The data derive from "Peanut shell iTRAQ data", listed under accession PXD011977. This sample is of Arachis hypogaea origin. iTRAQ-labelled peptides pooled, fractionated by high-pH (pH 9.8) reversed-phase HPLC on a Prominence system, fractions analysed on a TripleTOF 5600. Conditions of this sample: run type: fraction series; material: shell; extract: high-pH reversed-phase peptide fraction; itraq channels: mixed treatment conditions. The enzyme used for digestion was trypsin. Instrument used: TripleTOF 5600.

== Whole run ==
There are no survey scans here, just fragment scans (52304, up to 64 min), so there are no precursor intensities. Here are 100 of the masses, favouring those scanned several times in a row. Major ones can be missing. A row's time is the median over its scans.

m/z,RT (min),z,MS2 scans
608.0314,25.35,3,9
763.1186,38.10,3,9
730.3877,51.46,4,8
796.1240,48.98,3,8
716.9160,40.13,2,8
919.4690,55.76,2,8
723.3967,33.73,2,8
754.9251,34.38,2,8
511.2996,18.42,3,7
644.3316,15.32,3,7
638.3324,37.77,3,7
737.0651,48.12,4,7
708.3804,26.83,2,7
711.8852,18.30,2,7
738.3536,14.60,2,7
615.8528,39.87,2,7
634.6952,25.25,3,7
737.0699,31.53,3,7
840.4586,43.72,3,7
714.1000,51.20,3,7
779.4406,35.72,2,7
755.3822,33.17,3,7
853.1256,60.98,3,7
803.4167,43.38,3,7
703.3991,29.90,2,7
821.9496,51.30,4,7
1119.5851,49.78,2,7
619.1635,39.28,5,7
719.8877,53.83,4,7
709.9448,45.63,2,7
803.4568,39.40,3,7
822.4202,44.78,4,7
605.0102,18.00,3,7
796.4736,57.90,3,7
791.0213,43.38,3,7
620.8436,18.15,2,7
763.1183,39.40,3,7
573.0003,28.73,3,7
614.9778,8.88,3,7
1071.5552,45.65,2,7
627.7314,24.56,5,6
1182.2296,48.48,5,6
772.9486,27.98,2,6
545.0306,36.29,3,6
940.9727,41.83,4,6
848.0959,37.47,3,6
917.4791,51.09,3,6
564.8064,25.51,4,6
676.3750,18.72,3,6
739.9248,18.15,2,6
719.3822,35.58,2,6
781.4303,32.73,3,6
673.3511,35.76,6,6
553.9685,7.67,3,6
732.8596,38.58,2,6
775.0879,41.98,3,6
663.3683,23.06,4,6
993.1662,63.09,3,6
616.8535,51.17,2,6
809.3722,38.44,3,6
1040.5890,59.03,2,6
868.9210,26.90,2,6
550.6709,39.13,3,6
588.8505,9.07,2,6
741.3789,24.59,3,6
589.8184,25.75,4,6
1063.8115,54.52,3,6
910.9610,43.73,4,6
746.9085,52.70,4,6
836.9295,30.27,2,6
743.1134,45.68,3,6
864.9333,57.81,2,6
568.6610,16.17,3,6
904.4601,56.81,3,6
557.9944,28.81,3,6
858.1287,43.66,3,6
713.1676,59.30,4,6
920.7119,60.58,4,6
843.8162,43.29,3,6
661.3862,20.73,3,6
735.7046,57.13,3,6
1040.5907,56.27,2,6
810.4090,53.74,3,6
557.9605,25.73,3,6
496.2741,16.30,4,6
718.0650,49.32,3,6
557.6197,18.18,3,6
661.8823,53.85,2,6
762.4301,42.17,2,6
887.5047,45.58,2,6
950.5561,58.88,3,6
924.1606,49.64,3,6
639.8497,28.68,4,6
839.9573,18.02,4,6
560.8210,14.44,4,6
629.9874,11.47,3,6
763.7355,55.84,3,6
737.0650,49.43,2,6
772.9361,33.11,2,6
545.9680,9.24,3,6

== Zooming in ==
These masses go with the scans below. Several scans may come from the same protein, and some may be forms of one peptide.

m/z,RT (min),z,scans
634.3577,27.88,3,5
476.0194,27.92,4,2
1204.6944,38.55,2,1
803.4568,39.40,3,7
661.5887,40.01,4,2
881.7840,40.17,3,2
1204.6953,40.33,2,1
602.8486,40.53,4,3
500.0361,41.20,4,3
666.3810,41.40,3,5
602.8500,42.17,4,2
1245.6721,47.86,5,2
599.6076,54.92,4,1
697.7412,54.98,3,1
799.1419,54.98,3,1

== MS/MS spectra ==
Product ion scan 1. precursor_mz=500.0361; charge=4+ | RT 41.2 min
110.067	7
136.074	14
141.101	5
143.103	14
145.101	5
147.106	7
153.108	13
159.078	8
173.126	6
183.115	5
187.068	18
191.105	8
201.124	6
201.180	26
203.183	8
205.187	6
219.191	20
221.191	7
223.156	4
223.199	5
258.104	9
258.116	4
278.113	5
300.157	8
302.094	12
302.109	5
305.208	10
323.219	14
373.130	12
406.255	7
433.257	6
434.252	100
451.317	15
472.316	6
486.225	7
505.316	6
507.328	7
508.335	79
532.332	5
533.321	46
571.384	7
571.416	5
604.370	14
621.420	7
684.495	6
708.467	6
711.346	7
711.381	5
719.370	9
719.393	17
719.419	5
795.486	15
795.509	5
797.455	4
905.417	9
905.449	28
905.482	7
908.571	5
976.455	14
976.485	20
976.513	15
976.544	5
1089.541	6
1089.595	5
Possible identities:
#1 [iTRAQ8plex]-EVADADALISSLGK[iTRAQ8plex] [almost certain]
Fragment ions:
- 201.124: internal-IS
- 300.157: internal-DAL
- 406.255: a1
- 434.252: b1
- 451.317: y1
- 508.335: y2
- 533.321: b2
- 621.420: y3
- 719.393: b4
- 795.486: y5
- 905.449: b6
- 908.571: y6
- 976.485: b7

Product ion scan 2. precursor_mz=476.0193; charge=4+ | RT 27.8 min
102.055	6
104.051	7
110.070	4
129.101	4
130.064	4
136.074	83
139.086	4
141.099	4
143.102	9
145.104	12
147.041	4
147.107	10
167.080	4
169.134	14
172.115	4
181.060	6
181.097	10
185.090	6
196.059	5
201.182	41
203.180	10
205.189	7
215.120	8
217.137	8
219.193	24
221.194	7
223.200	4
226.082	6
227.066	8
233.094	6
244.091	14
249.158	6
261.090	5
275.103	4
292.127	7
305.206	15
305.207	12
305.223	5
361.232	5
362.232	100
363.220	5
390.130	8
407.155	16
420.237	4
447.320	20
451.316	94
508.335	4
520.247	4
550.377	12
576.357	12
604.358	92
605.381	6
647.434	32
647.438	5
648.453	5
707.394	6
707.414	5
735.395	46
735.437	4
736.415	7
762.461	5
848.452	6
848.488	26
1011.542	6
Possible identities:
#1 [iTRAQ8plex]-GIEMLYQDPVK[iTRAQ8plex] [almost certain]
Fragment ions:
- 102.055: imm E
- 104.051: imm M
- 136.074: imm Y
- 233.094: internal-EM-CO
- 244.091: internal-QD
- 261.090: internal-EM
- 292.127: internal-YQ
- 362.232: b1
- 407.155: internal-YQD
- 447.320: a2
- 451.316: y1
- 576.357: a3
- 604.358: b3
- 647.438: y3
- 735.395: b4
- 762.461: y4
- 848.488: b5
- 1011.542: b6

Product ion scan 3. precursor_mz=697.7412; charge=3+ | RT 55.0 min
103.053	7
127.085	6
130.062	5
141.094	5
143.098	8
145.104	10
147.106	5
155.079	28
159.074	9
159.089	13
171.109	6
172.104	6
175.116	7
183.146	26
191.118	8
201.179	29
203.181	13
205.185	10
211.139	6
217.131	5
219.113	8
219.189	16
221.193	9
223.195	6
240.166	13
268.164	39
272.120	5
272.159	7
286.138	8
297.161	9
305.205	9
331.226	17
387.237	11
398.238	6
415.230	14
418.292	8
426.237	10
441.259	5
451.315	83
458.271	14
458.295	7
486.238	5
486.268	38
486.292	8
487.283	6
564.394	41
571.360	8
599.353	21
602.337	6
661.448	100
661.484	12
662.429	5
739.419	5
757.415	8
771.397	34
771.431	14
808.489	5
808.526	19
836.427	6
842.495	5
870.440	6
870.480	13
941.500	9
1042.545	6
Possible identities:
#1 TGIPGIFAIGDVAAFPLK[iTRAQ8plex] [almost certain]
Fragment ions:
- 159.074: b2
- 268.164: internal-GIP
- 272.120: internal-GDV
- 272.159: b3
- 286.138: internal-IGD
- 331.226: y3 2+
- 398.238: a5
- 415.230: internal-PGIF
- 426.237: b5
- 451.315: y1
- 486.268: internal-PGIFA
- 564.394: y2
- 599.353: internal-PGIFAI
- 602.337: y9-H2O 2+
- 661.448: y3
- 739.419: b8-H2O
- 757.415: b8
- 808.526: y4
- 1042.545: b11

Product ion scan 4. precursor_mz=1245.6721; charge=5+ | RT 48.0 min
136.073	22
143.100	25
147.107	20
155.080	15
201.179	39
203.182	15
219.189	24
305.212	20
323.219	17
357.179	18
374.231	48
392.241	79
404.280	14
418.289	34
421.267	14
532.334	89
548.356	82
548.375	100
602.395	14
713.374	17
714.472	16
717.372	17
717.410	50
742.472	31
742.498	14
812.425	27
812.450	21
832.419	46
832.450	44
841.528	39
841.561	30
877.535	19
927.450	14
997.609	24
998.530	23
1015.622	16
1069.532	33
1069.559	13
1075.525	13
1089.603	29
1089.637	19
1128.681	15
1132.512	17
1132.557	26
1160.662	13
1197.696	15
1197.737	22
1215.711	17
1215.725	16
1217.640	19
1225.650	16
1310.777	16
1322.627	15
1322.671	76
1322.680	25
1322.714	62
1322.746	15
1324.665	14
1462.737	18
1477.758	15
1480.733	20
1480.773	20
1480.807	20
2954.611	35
Possible identities: unidentified

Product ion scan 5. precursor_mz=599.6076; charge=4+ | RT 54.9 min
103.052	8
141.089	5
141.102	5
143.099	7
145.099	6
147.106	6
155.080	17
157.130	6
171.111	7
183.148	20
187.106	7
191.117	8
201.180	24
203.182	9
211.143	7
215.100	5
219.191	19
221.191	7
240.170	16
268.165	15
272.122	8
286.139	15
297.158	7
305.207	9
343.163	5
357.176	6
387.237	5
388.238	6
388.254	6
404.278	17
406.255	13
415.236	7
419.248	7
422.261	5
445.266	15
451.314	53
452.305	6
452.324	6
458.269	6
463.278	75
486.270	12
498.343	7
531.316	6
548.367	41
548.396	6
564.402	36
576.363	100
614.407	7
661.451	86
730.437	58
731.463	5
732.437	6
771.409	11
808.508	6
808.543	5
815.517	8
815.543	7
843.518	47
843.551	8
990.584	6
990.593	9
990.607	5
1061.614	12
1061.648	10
Compared with scan 3, the neutral mass is about 304.20 Da heavier. The peaks in common include that scan's y1, y2, y3 and y4. Shifted by that mass: that scan's b2 to 463.278, b3 to 576.363, b5 to 730.437, b8 to 1061.614.
Possible identities:
#1 [iTRAQ8plex]-TGIPGIFAIGDVAAFPLK[iTRAQ8plex] [almost certain]
Fragment ions:
- 155.080: internal-PG
- 171.111: internal-GI
- 183.148: internal-IP-CO
- 187.106: internal-DV-CO
- 211.143: internal-IP
- 215.100: internal-DV
- 268.165: internal-GIP
- 272.122: internal-GDV
- 286.139: internal-IGD
- 357.176: internal-AIGD
- 406.255: b1
- 445.266: b2-H2O
- 451.314: y1
- 463.278: b2
- 486.270: internal-PGIFA
- 548.367: a3
- 564.402: y2
- 576.363: b3
- 661.451: y3
- 730.437: b5
- 808.508: y4
- 843.518: b6
- 990.593: b7
- 1061.614: b8

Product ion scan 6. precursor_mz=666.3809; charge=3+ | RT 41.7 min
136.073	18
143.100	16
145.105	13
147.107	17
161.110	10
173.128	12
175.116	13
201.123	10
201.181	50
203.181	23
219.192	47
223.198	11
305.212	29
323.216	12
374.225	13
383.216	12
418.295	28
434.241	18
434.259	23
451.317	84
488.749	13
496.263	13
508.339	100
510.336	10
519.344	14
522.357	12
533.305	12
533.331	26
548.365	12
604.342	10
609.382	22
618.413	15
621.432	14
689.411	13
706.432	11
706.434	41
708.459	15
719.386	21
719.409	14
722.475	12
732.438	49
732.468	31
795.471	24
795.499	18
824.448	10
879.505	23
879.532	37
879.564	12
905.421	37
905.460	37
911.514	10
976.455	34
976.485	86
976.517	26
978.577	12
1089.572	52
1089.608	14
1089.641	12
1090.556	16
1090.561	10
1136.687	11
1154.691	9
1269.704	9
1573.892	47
Same neutral mass as scan 1, at another charge. The peaks in common include that scan's b2, b4, b6, b7, y1, y2, y3 and y5.
Possible identities:
#1 [iTRAQ8plex]-EVADADALISSLGK[iTRAQ8plex] [almost certain]
Fragment ions:
- 305.212: cleaved tag
- 434.259: b1
- 451.317: y1
- 508.339: y2
- 533.331: b2
- 621.432: y3
- 708.459: y4
- 719.386: b4
- 795.499: y5
- 905.460: b6
- 976.485: b7
- 1089.572: b8

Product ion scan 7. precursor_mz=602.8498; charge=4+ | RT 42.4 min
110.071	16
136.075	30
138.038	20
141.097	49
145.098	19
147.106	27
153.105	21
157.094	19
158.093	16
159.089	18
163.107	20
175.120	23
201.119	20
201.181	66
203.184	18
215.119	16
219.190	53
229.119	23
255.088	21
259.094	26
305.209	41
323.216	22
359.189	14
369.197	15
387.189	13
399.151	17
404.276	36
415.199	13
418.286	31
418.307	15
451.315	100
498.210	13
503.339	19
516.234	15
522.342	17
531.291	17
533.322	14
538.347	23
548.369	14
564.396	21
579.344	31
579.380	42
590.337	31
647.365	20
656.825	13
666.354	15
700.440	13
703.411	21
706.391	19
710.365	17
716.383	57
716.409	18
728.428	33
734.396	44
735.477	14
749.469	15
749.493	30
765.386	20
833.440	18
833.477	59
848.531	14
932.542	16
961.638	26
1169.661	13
Possible identities:
#1 [iTRAQ8plex]-LGDGSVVEADTVIVGIGAK[iTRAQ8plex] [almost certain]
Fragment ions:
- 387.189: internal-ADTV
- 451.315: y1
- 522.342: y8-NH3 2+
- 579.380: y3
- 590.337: b3
- 647.365: b4
- 716.383: b5-H2O
- 734.396: b5
- 749.493: y5
- 833.477: b6
- 932.542: b7
- 961.638: y7

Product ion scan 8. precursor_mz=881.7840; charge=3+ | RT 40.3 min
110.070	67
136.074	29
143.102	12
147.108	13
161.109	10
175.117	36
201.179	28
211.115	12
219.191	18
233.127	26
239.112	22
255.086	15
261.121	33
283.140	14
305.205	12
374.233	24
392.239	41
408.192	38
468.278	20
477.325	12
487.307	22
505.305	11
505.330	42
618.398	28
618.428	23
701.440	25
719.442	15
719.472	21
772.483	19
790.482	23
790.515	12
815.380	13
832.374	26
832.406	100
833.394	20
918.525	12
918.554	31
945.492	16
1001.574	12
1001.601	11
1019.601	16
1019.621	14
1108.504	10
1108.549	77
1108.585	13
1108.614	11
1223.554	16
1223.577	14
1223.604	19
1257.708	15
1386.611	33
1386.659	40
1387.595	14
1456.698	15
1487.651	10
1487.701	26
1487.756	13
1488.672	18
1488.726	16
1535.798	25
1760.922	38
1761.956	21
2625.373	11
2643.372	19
Possible identities:
#1 [iTRAQ8plex]-SLLTAQTHTYDYLPYFYSR [almost certain]
Fragment ions:
- 110.070: imm H
- 136.074: imm Y
- 175.117: y1
- 233.127: internal-PY-CO
- 261.121: internal-PY
- 392.239: b1
- 408.192: y3-NH3
- 477.325: a2
- 505.330: b2
- 701.440: b4-H2O
- 719.472: b4
- 772.483: b5-H2O
- 790.482: b5
- 815.380: y6-NH3
- 832.406: y6
- 918.554: b6
- 945.492: y7
- 1001.601: b7-H2O
- 1019.601: b7
- 1108.549: y8
- 1223.577: y9
- 1257.708: b9
- 1386.659: y10
- 1487.701: y11
- 1535.798: b11

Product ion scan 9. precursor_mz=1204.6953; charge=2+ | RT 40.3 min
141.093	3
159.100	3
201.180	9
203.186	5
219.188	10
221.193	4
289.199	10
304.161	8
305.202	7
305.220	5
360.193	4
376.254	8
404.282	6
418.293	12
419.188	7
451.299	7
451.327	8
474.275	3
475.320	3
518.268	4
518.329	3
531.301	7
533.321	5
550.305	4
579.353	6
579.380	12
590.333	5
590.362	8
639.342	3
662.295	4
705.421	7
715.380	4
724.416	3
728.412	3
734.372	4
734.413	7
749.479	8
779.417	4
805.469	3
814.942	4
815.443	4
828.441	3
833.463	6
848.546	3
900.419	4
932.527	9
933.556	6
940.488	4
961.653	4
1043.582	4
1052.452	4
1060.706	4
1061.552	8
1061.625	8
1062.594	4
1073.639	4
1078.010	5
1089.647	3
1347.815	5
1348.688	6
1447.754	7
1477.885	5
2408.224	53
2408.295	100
The same neutral mass as scan 7, at another charge, but 2 min earlier. The peaks in common include scan 7's b6, b7, y1, y3, y5 and y7.
Possible identities:
#1 [iTRAQ8plex]-LGDGSVVEADTVIVGIGAK[iTRAQ8plex] [almost certain]
Fragment ions:
- 418.293: b1
- 451.327: y1
- 475.320: b2
- 579.380: y3
- 749.479: y5
- 805.469: a6
- 815.443: b6-H2O
- 833.463: b6
- 848.546: y6
- 932.527: b7
- 961.653: y7
- 1043.582: b8-H2O
- 1060.706: y8
- 1347.815: y11
- 1348.688: b11
- 1447.754: b12

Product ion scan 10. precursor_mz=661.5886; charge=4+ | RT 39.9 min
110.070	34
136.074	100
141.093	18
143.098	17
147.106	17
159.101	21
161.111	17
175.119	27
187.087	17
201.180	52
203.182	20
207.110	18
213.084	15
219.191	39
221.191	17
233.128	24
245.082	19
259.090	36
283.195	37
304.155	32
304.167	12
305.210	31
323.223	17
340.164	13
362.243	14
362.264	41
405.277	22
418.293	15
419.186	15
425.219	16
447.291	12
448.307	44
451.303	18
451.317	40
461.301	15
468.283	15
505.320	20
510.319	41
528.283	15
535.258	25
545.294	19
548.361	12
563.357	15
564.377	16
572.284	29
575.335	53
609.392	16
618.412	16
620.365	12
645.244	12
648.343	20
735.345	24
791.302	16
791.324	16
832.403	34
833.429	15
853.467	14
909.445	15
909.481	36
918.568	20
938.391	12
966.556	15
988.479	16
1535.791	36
Same neutral mass as scan 8, in a different charge state and at about the same time. Recurring here: scan 8's b2, b6, b11, y1 and y6.
Possible identities:
#1 [iTRAQ8plex]-SLLTAQTHTYDYLPYFYSR [almost certain]
Fragment ions:
- 110.070: imm H
- 136.074: imm Y
- 175.119: y1
- 305.210: cleaved tag
- 340.164: internal-THT
- 425.219: y3
- 505.320: b2
- 572.284: y4
- 618.412: b3
- 620.365: b9-H2O 2+
- 735.345: y5
- 832.403: y6
- 918.568: b6
- 1535.791: b11

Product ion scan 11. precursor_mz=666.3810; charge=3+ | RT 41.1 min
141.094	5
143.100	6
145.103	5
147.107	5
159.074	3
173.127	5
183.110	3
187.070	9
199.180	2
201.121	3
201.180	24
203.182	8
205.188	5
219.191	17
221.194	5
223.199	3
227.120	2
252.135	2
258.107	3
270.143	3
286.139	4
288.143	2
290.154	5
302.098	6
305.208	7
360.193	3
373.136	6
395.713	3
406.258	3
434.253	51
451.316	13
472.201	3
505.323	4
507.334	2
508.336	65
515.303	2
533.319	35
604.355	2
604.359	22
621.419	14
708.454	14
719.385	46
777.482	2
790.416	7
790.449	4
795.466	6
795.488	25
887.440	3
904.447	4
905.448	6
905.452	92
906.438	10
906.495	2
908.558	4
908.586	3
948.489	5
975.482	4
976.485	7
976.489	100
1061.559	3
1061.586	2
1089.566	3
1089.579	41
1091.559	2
Same precursor as scan 6. Shared peaks include scan 6's b6, b7, b8, y1, y2, y3, y4 and y5.
Possible identities:
#1 [iTRAQ8plex]-EVADADALISSLGK[iTRAQ8plex] [almost certain]
Fragment ions:
- 159.074: internal-AD-CO
- 173.127: internal-IS-CO
- 187.070: internal-AD
- 201.121: internal-IS
- 258.107: internal-ADA
- 286.139: internal-VAD
- 302.098: internal-DAD
- 373.136: internal-ADAD
- 406.258: a1
- 434.253: b1
- 451.316: y1
- 505.323: a2
- 508.336: y2
- 515.303: b2-H2O
- 533.319: b2
- 604.359: b3
- 621.419: y3
- 708.454: y4
- 719.385: b4
- 777.482: y5-H2O
- 790.416: b5
- 795.488: y5
- 887.440: b6-H2O
- 905.452: b6
- 908.558: y6
- 948.489: a7
- 976.489: b7
- 1089.579: b8

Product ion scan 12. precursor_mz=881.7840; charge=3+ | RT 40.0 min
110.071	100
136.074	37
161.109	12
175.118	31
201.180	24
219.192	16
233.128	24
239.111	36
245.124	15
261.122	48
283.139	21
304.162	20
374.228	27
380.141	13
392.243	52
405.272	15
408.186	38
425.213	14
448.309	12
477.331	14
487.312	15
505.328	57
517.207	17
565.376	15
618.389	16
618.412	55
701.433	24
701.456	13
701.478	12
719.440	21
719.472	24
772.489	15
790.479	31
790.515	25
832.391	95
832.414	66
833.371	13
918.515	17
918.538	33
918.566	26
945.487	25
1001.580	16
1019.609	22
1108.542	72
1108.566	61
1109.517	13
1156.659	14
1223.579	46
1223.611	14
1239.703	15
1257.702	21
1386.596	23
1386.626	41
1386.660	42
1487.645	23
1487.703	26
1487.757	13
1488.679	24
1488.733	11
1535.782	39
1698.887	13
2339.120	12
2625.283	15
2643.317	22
The same precursor as scan 8 and at about the same time. Recurring here: scan 8's b9, b11, y1, y6, y7, y8, y9 and y11.
Possible identities:
#1 [iTRAQ8plex]-SLLTAQTHTYDYLPYFYSR [almost certain]
Fragment ions:
- 110.071: imm H
- 136.074: imm Y
- 175.118: y1
- 233.128: internal-PY-CO
- 239.111: internal-TH
- 245.124: y2-NH3
- 261.122: internal-PY
- 380.141: internal-TYD
- 392.243: b1
- 408.186: y3-NH3
- 425.213: y3
- 477.331: a2
- 487.312: b2-H2O
- 505.328: b2
- 618.412: b3
- 701.456: b4-H2O
- 719.472: b4
- 772.489: b5-H2O
- 832.391: y6
- 918.566: b6
- 945.487: y7
- 1001.580: b7-H2O
- 1019.609: b7
- 1108.542: y8
- 1156.659: b8
- 1223.579: y9
- 1239.703: b9-H2O
- 1257.702: b9
- 1386.626: y10
- 1487.703: y11
- 1535.782: b11
- 1698.887: b12
- 2643.317: prec

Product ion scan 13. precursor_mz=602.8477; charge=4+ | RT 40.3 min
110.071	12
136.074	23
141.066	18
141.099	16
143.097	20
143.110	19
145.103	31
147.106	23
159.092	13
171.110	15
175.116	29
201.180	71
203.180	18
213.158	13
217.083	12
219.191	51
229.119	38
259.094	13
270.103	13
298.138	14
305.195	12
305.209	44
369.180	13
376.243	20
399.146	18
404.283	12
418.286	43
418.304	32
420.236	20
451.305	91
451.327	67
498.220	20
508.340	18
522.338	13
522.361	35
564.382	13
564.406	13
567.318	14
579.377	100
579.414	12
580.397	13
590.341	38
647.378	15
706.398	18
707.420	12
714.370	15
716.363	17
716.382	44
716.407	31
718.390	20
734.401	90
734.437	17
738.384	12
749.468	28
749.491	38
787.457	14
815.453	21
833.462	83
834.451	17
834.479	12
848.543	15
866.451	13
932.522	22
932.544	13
The same precursor as scan 7, but 2 min earlier. Recurring here: scan 7's b3, b4, b5, b6, b7, y1, y3 and y5.
Possible identities:
#1 [iTRAQ8plex]-LGDGSVVEADTVIVGIGAK[iTRAQ8plex] [almost certain]
Fragment ions:
- 418.304: b1
- 451.327: y1
- 522.338: y8-NH3 2+
- 522.361: y2
- 579.377: y3
- 590.341: b3
- 647.378: b4
- 716.382: b5-H2O
- 734.401: b5
- 749.491: y5
- 815.453: b6-H2O
- 833.462: b6
- 848.543: y6
- 932.544: b7

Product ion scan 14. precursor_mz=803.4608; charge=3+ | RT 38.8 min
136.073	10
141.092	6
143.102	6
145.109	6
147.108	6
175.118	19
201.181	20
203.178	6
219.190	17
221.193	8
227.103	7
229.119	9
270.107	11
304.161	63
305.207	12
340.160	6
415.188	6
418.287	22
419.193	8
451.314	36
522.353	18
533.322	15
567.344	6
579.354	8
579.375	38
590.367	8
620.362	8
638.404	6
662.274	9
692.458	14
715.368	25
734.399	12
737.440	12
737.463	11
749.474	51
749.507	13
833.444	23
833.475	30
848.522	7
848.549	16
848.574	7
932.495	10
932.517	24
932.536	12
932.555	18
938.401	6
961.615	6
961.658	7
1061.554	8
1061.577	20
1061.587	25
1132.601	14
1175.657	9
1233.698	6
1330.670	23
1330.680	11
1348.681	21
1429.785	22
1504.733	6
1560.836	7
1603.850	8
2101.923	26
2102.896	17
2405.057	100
The same neutral mass as scan 13, at another charge, but 2 min earlier. Recurring here: scan 13's b5, b6, b7, y2, y3, y5 and y6.
Possible identities:
#1 [iTRAQ8plex]-LGDGSVVEADTVIVGIGAK[iTRAQ8plex] [almost certain]
Fragment ions:
- 451.314: y1
- 522.353: y2
- 579.375: y3
- 692.458: y4
- 734.399: b5
- 749.474: y5
- 833.475: b6
- 848.549: y6
- 932.536: b7
- 1061.577: b8
- 1132.601: b9
- 1330.680: b11-H2O
- 1348.681: b11
- 1560.836: b13

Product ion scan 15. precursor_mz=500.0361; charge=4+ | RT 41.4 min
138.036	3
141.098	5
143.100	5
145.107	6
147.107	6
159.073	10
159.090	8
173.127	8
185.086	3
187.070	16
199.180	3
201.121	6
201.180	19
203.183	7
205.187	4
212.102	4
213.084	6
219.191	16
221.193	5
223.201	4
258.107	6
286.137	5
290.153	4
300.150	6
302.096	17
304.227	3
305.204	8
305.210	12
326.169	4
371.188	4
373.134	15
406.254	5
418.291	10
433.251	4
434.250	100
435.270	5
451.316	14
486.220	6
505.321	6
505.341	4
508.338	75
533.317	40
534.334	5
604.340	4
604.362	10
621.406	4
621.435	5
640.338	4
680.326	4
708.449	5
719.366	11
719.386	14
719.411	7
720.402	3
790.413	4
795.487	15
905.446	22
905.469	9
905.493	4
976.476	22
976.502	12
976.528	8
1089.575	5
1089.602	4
The same precursor as scan 1 and at about the same time. Shared peaks include that scan's b2, b4, b6, b7, y1, y2, y3 and y5.
Possible identities:
#1 [iTRAQ8plex]-EVADADALISSLGK[iTRAQ8plex] [almost certain]
Fragment ions:
- 173.127: internal-IS-CO
- 187.070: internal-AD
- 201.121: internal-IS
- 258.107: internal-ADA
- 286.137: internal-VAD
- 302.096: internal-DAD
- 305.210: cleaved tag
- 371.188: internal-ADAL
- 373.134: internal-ADAD
- 406.254: a1
- 434.250: b1
- 451.316: y1
- 505.321: a2
- 508.338: y2
- 533.317: b2
- 604.362: b3
- 621.435: y3
- 708.449: y4
- 719.386: b4
- 790.413: b5
- 795.487: y5
- 905.446: b6
- 976.476: b7
- 1089.575: b8

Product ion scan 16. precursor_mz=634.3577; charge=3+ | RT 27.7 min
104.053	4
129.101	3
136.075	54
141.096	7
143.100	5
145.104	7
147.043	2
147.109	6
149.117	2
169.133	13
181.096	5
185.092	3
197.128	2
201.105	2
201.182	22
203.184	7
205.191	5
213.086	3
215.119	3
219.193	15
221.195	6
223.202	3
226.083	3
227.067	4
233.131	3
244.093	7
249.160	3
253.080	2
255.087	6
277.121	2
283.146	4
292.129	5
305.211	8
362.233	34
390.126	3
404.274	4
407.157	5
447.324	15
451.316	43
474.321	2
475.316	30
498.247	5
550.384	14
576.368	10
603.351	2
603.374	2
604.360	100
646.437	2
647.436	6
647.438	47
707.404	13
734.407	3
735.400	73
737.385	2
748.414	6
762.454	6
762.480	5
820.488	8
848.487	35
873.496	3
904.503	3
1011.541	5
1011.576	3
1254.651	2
Same neutral mass as scan 2, in a different charge state and at about the same time. The peaks in common include that scan's b1, b3, b4, b5, b6, y1, y3 and y4.
Possible identities:
#1 [iTRAQ8plex]-GIEMLYQDPVK[iTRAQ8plex] [almost certain]
Fragment ions:
- 104.053: imm M
- 136.075: imm Y
- 169.133: internal-PV-CO
- 185.092: internal-DP-CO
- 197.128: internal-PV
- 213.086: internal-DP
- 244.093: internal-QD
- 292.129: internal-YQ
- 305.211: cleaved tag
- 362.233: b1
- 407.157: internal-YQD
- 447.324: a2
- 451.316: y1
- 475.316: b2
- 550.384: y2
- 576.368: a3
- 604.360: b3
- 647.438: y3
- 707.404: a4
- 735.400: b4
- 762.454: y4
- 820.488: a5
- 848.487: b5
- 873.496: y5-NH3
- 1011.541: b6
- 1254.651: b8

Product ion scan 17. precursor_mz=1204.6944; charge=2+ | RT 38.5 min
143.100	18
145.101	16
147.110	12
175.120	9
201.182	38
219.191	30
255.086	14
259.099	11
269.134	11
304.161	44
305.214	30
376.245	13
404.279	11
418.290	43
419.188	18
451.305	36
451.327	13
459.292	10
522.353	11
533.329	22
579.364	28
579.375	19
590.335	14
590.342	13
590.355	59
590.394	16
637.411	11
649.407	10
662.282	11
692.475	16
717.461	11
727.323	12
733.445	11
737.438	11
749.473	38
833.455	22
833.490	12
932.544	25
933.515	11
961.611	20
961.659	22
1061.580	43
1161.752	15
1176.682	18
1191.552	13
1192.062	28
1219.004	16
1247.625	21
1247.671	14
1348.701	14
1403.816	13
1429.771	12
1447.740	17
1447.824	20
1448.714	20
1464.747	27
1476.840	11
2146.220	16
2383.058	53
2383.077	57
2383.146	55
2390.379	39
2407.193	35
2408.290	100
The same precursor as scan 9, but 2 min earlier. Recurring here: scan 9's b1, b6, b7, b11, b12, y1, y3 and y5.
Possible identities:
#1 [iTRAQ8plex]-LGDGSVVEADTVIVGIGAK[iTRAQ8plex] [almost certain]
Fragment ions:
- 305.214: cleaved tag
- 418.290: b1
- 451.327: y1
- 522.353: y2
- 579.375: y3
- 590.342: b3
- 749.473: y5
- 833.455: b6
- 932.544: b7
- 1061.580: b8
- 1161.752: y9
- 1247.625: b10
- 1348.701: b11
- 1429.771: b12-H2O
- 1447.740: b12
- 1476.840: y12

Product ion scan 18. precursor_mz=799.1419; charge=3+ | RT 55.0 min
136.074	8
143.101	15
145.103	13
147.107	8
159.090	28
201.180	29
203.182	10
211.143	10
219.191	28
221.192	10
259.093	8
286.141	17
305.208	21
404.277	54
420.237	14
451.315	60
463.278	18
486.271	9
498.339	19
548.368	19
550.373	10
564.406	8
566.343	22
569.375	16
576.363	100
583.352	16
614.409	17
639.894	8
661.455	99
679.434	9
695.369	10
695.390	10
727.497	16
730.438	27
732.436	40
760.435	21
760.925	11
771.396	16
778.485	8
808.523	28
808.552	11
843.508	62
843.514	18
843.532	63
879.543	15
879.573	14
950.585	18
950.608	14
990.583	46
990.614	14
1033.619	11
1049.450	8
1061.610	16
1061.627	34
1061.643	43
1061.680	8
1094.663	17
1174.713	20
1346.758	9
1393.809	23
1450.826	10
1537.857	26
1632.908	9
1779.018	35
Same neutral mass as scan 5, at another charge and at about the same time. Shared peaks include that scan's b5, b6, b7, b8, y1, y2, y3 and y4.
Possible identities:
#1 [iTRAQ8plex]-TGIPGIFAIGDVAAFPLK[iTRAQ8plex] [almost certain]
Fragment ions:
- 286.141: internal-IGD
- 451.315: y1
- 463.278: b2
- 486.271: internal-PGIFA
- 548.368: a3
- 564.406: y2
- 576.363: b3
- 661.455: y3
- 730.438: b5
- 808.523: y4
- 843.532: b6
- 879.573: y5
- 950.608: y6
- 990.583: b7
- 1061.627: b8
- 1174.713: b9
- 1346.758: b11
Further peaks fit a co-eluting peptide: [iTRAQ8plex]-K[iTRAQ8plex]IEDAIDGSIQWLDSNQLAEADEFEDK[iTRAQ8plex]/5 at m/z 799.21, with y2 566.343, y3 695.390, b4 1094.663, b7 1393.809, b8 1450.826, b9 1537.857, b11 1779.018

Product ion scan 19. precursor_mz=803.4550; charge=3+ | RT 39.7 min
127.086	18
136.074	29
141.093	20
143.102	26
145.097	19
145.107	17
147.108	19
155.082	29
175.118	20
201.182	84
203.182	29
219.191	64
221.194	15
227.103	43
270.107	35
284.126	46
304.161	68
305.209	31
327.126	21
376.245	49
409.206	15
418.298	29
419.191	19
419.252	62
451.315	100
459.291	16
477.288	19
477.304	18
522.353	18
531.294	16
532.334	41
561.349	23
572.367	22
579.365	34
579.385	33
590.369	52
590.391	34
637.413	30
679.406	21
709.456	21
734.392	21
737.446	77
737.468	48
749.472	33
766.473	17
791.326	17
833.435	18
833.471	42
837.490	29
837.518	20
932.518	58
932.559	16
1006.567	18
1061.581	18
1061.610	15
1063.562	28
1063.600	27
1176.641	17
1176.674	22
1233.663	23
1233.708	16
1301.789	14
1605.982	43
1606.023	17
Same precursor as scan 14. Shared peaks include that scan's b5, b6, b7, b8, y1, y2, y3 and y5.
Possible identities:
#1 [iTRAQ8plex]-LGDGSVVEADTVIVGIGAK[iTRAQ8plex] [highly likely]
Fragment ions:
- 305.209: cleaved tag
- 418.298: b1
- 451.315: y1
- 522.353: y2
- 572.367: y9-H2O 2+
- 579.385: y3
- 734.392: b5
- 749.472: y5
- 833.471: b6
- 932.518: b7
- 1061.581: b8

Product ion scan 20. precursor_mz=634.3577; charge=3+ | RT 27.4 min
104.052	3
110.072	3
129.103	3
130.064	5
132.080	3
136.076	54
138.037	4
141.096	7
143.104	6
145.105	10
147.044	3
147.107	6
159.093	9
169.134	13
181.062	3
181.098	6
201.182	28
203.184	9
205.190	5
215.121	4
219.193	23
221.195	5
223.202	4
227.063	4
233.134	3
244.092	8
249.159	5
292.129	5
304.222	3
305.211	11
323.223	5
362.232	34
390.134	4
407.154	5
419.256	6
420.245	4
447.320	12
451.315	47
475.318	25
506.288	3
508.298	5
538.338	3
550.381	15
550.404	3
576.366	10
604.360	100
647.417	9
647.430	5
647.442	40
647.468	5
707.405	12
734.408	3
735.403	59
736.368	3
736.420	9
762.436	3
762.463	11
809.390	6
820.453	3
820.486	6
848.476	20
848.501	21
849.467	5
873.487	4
Same precursor as scan 16 and at about the same time. Recurring here: that scan's b2, b3, b4, b5, y1, y2, y3 and y4.
Possible identities:
#1 [iTRAQ8plex]-GIEMLYQDPVK[iTRAQ8plex] [almost certain]
Fragment ions:
- 104.052: imm M
- 136.076: imm Y
- 244.092: internal-QD
- 292.129: internal-YQ
- 305.211: cleaved tag
- 362.232: b1
- 407.154: internal-YQD
- 447.320: a2
- 451.315: y1
- 475.318: b2
- 550.381: y2
- 576.366: a3
- 604.360: b3
- 647.442: y3
- 707.405: a4
- 735.403: b4
- 762.463: y4
- 820.486: a5
- 848.476: b5
- 873.487: y5-NH3

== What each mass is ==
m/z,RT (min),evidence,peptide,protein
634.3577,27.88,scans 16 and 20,[iTRAQ8plex]-GIEMLYQDPVK[iTRAQ8plex],monodehydroascorbate reductase (NADH) (A0A444ZZ66)
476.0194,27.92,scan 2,[iTRAQ8plex]-GIEMLYQDPVK[iTRAQ8plex],monodehydroascorbate reductase (NADH) (A0A444ZZ66)
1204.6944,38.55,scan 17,[iTRAQ8plex]-LGDGSVVEADTVIVGIGAK[iTRAQ8plex],monodehydroascorbate reductase (NADH) (A0A444ZZ66)
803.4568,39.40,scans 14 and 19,[iTRAQ8plex]-LGDGSVVEADTVIVGIGAK[iTRAQ8plex],monodehydroascorbate reductase (NADH) (A0A444ZZ66)
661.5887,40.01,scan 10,[iTRAQ8plex]-SLLTAQTHTYDYLPYFYSR,monodehydroascorbate reductase (NADH) (A0A444ZZ66)
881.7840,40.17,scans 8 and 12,[iTRAQ8plex]-SLLTAQTHTYDYLPYFYSR,monodehydroascorbate reductase (NADH) (A0A444ZZ66)
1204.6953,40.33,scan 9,[iTRAQ8plex]-LGDGSVVEADTVIVGIGAK[iTRAQ8plex],monodehydroascorbate reductase (NADH) (A0A444ZZ66)
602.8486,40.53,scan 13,[iTRAQ8plex]-LGDGSVVEADTVIVGIGAK[iTRAQ8plex],monodehydroascorbate reductase (NADH) (A0A444ZZ66)
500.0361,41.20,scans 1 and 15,[iTRAQ8plex]-EVADADALISSLGK[iTRAQ8plex],monodehydroascorbate reductase (NADH) (A0A444ZZ66)
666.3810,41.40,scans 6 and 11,[iTRAQ8plex]-EVADADALISSLGK[iTRAQ8plex],monodehydroascorbate reductase (NADH) (A0A444ZZ66)
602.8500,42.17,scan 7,[iTRAQ8plex]-LGDGSVVEADTVIVGIGAK[iTRAQ8plex],monodehydroascorbate reductase (NADH) (A0A444ZZ66)
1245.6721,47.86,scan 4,no label,-
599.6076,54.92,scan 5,[iTRAQ8plex]-TGIPGIFAIGDVAAFPLK[iTRAQ8plex],monodehydroascorbate reductase (NADH) (A0A444ZZ66)
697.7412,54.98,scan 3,TGIPGIFAIGDVAAFPLK[iTRAQ8plex],monodehydroascorbate reductase (NADH) (A0A444ZZ66)
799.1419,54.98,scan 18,[iTRAQ8plex]-TGIPGIFAIGDVAAFPLK[iTRAQ8plex],monodehydroascorbate reductase (NADH) (A0A444ZZ66)

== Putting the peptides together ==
- Scans 1, 2, 3, 5, 6, 7, 8, 9, 10, 11, 12, 13, 14, 15, 16, 17, 18, 19 and 20: 5 peptides of monodehydroascorbate reductase (NADH) (Ahy_B03g064228, A0A444ZZ66). These scans cover residues 143-153, 202-215, 297-315, 341-358 and 382-400 of its 497 residues.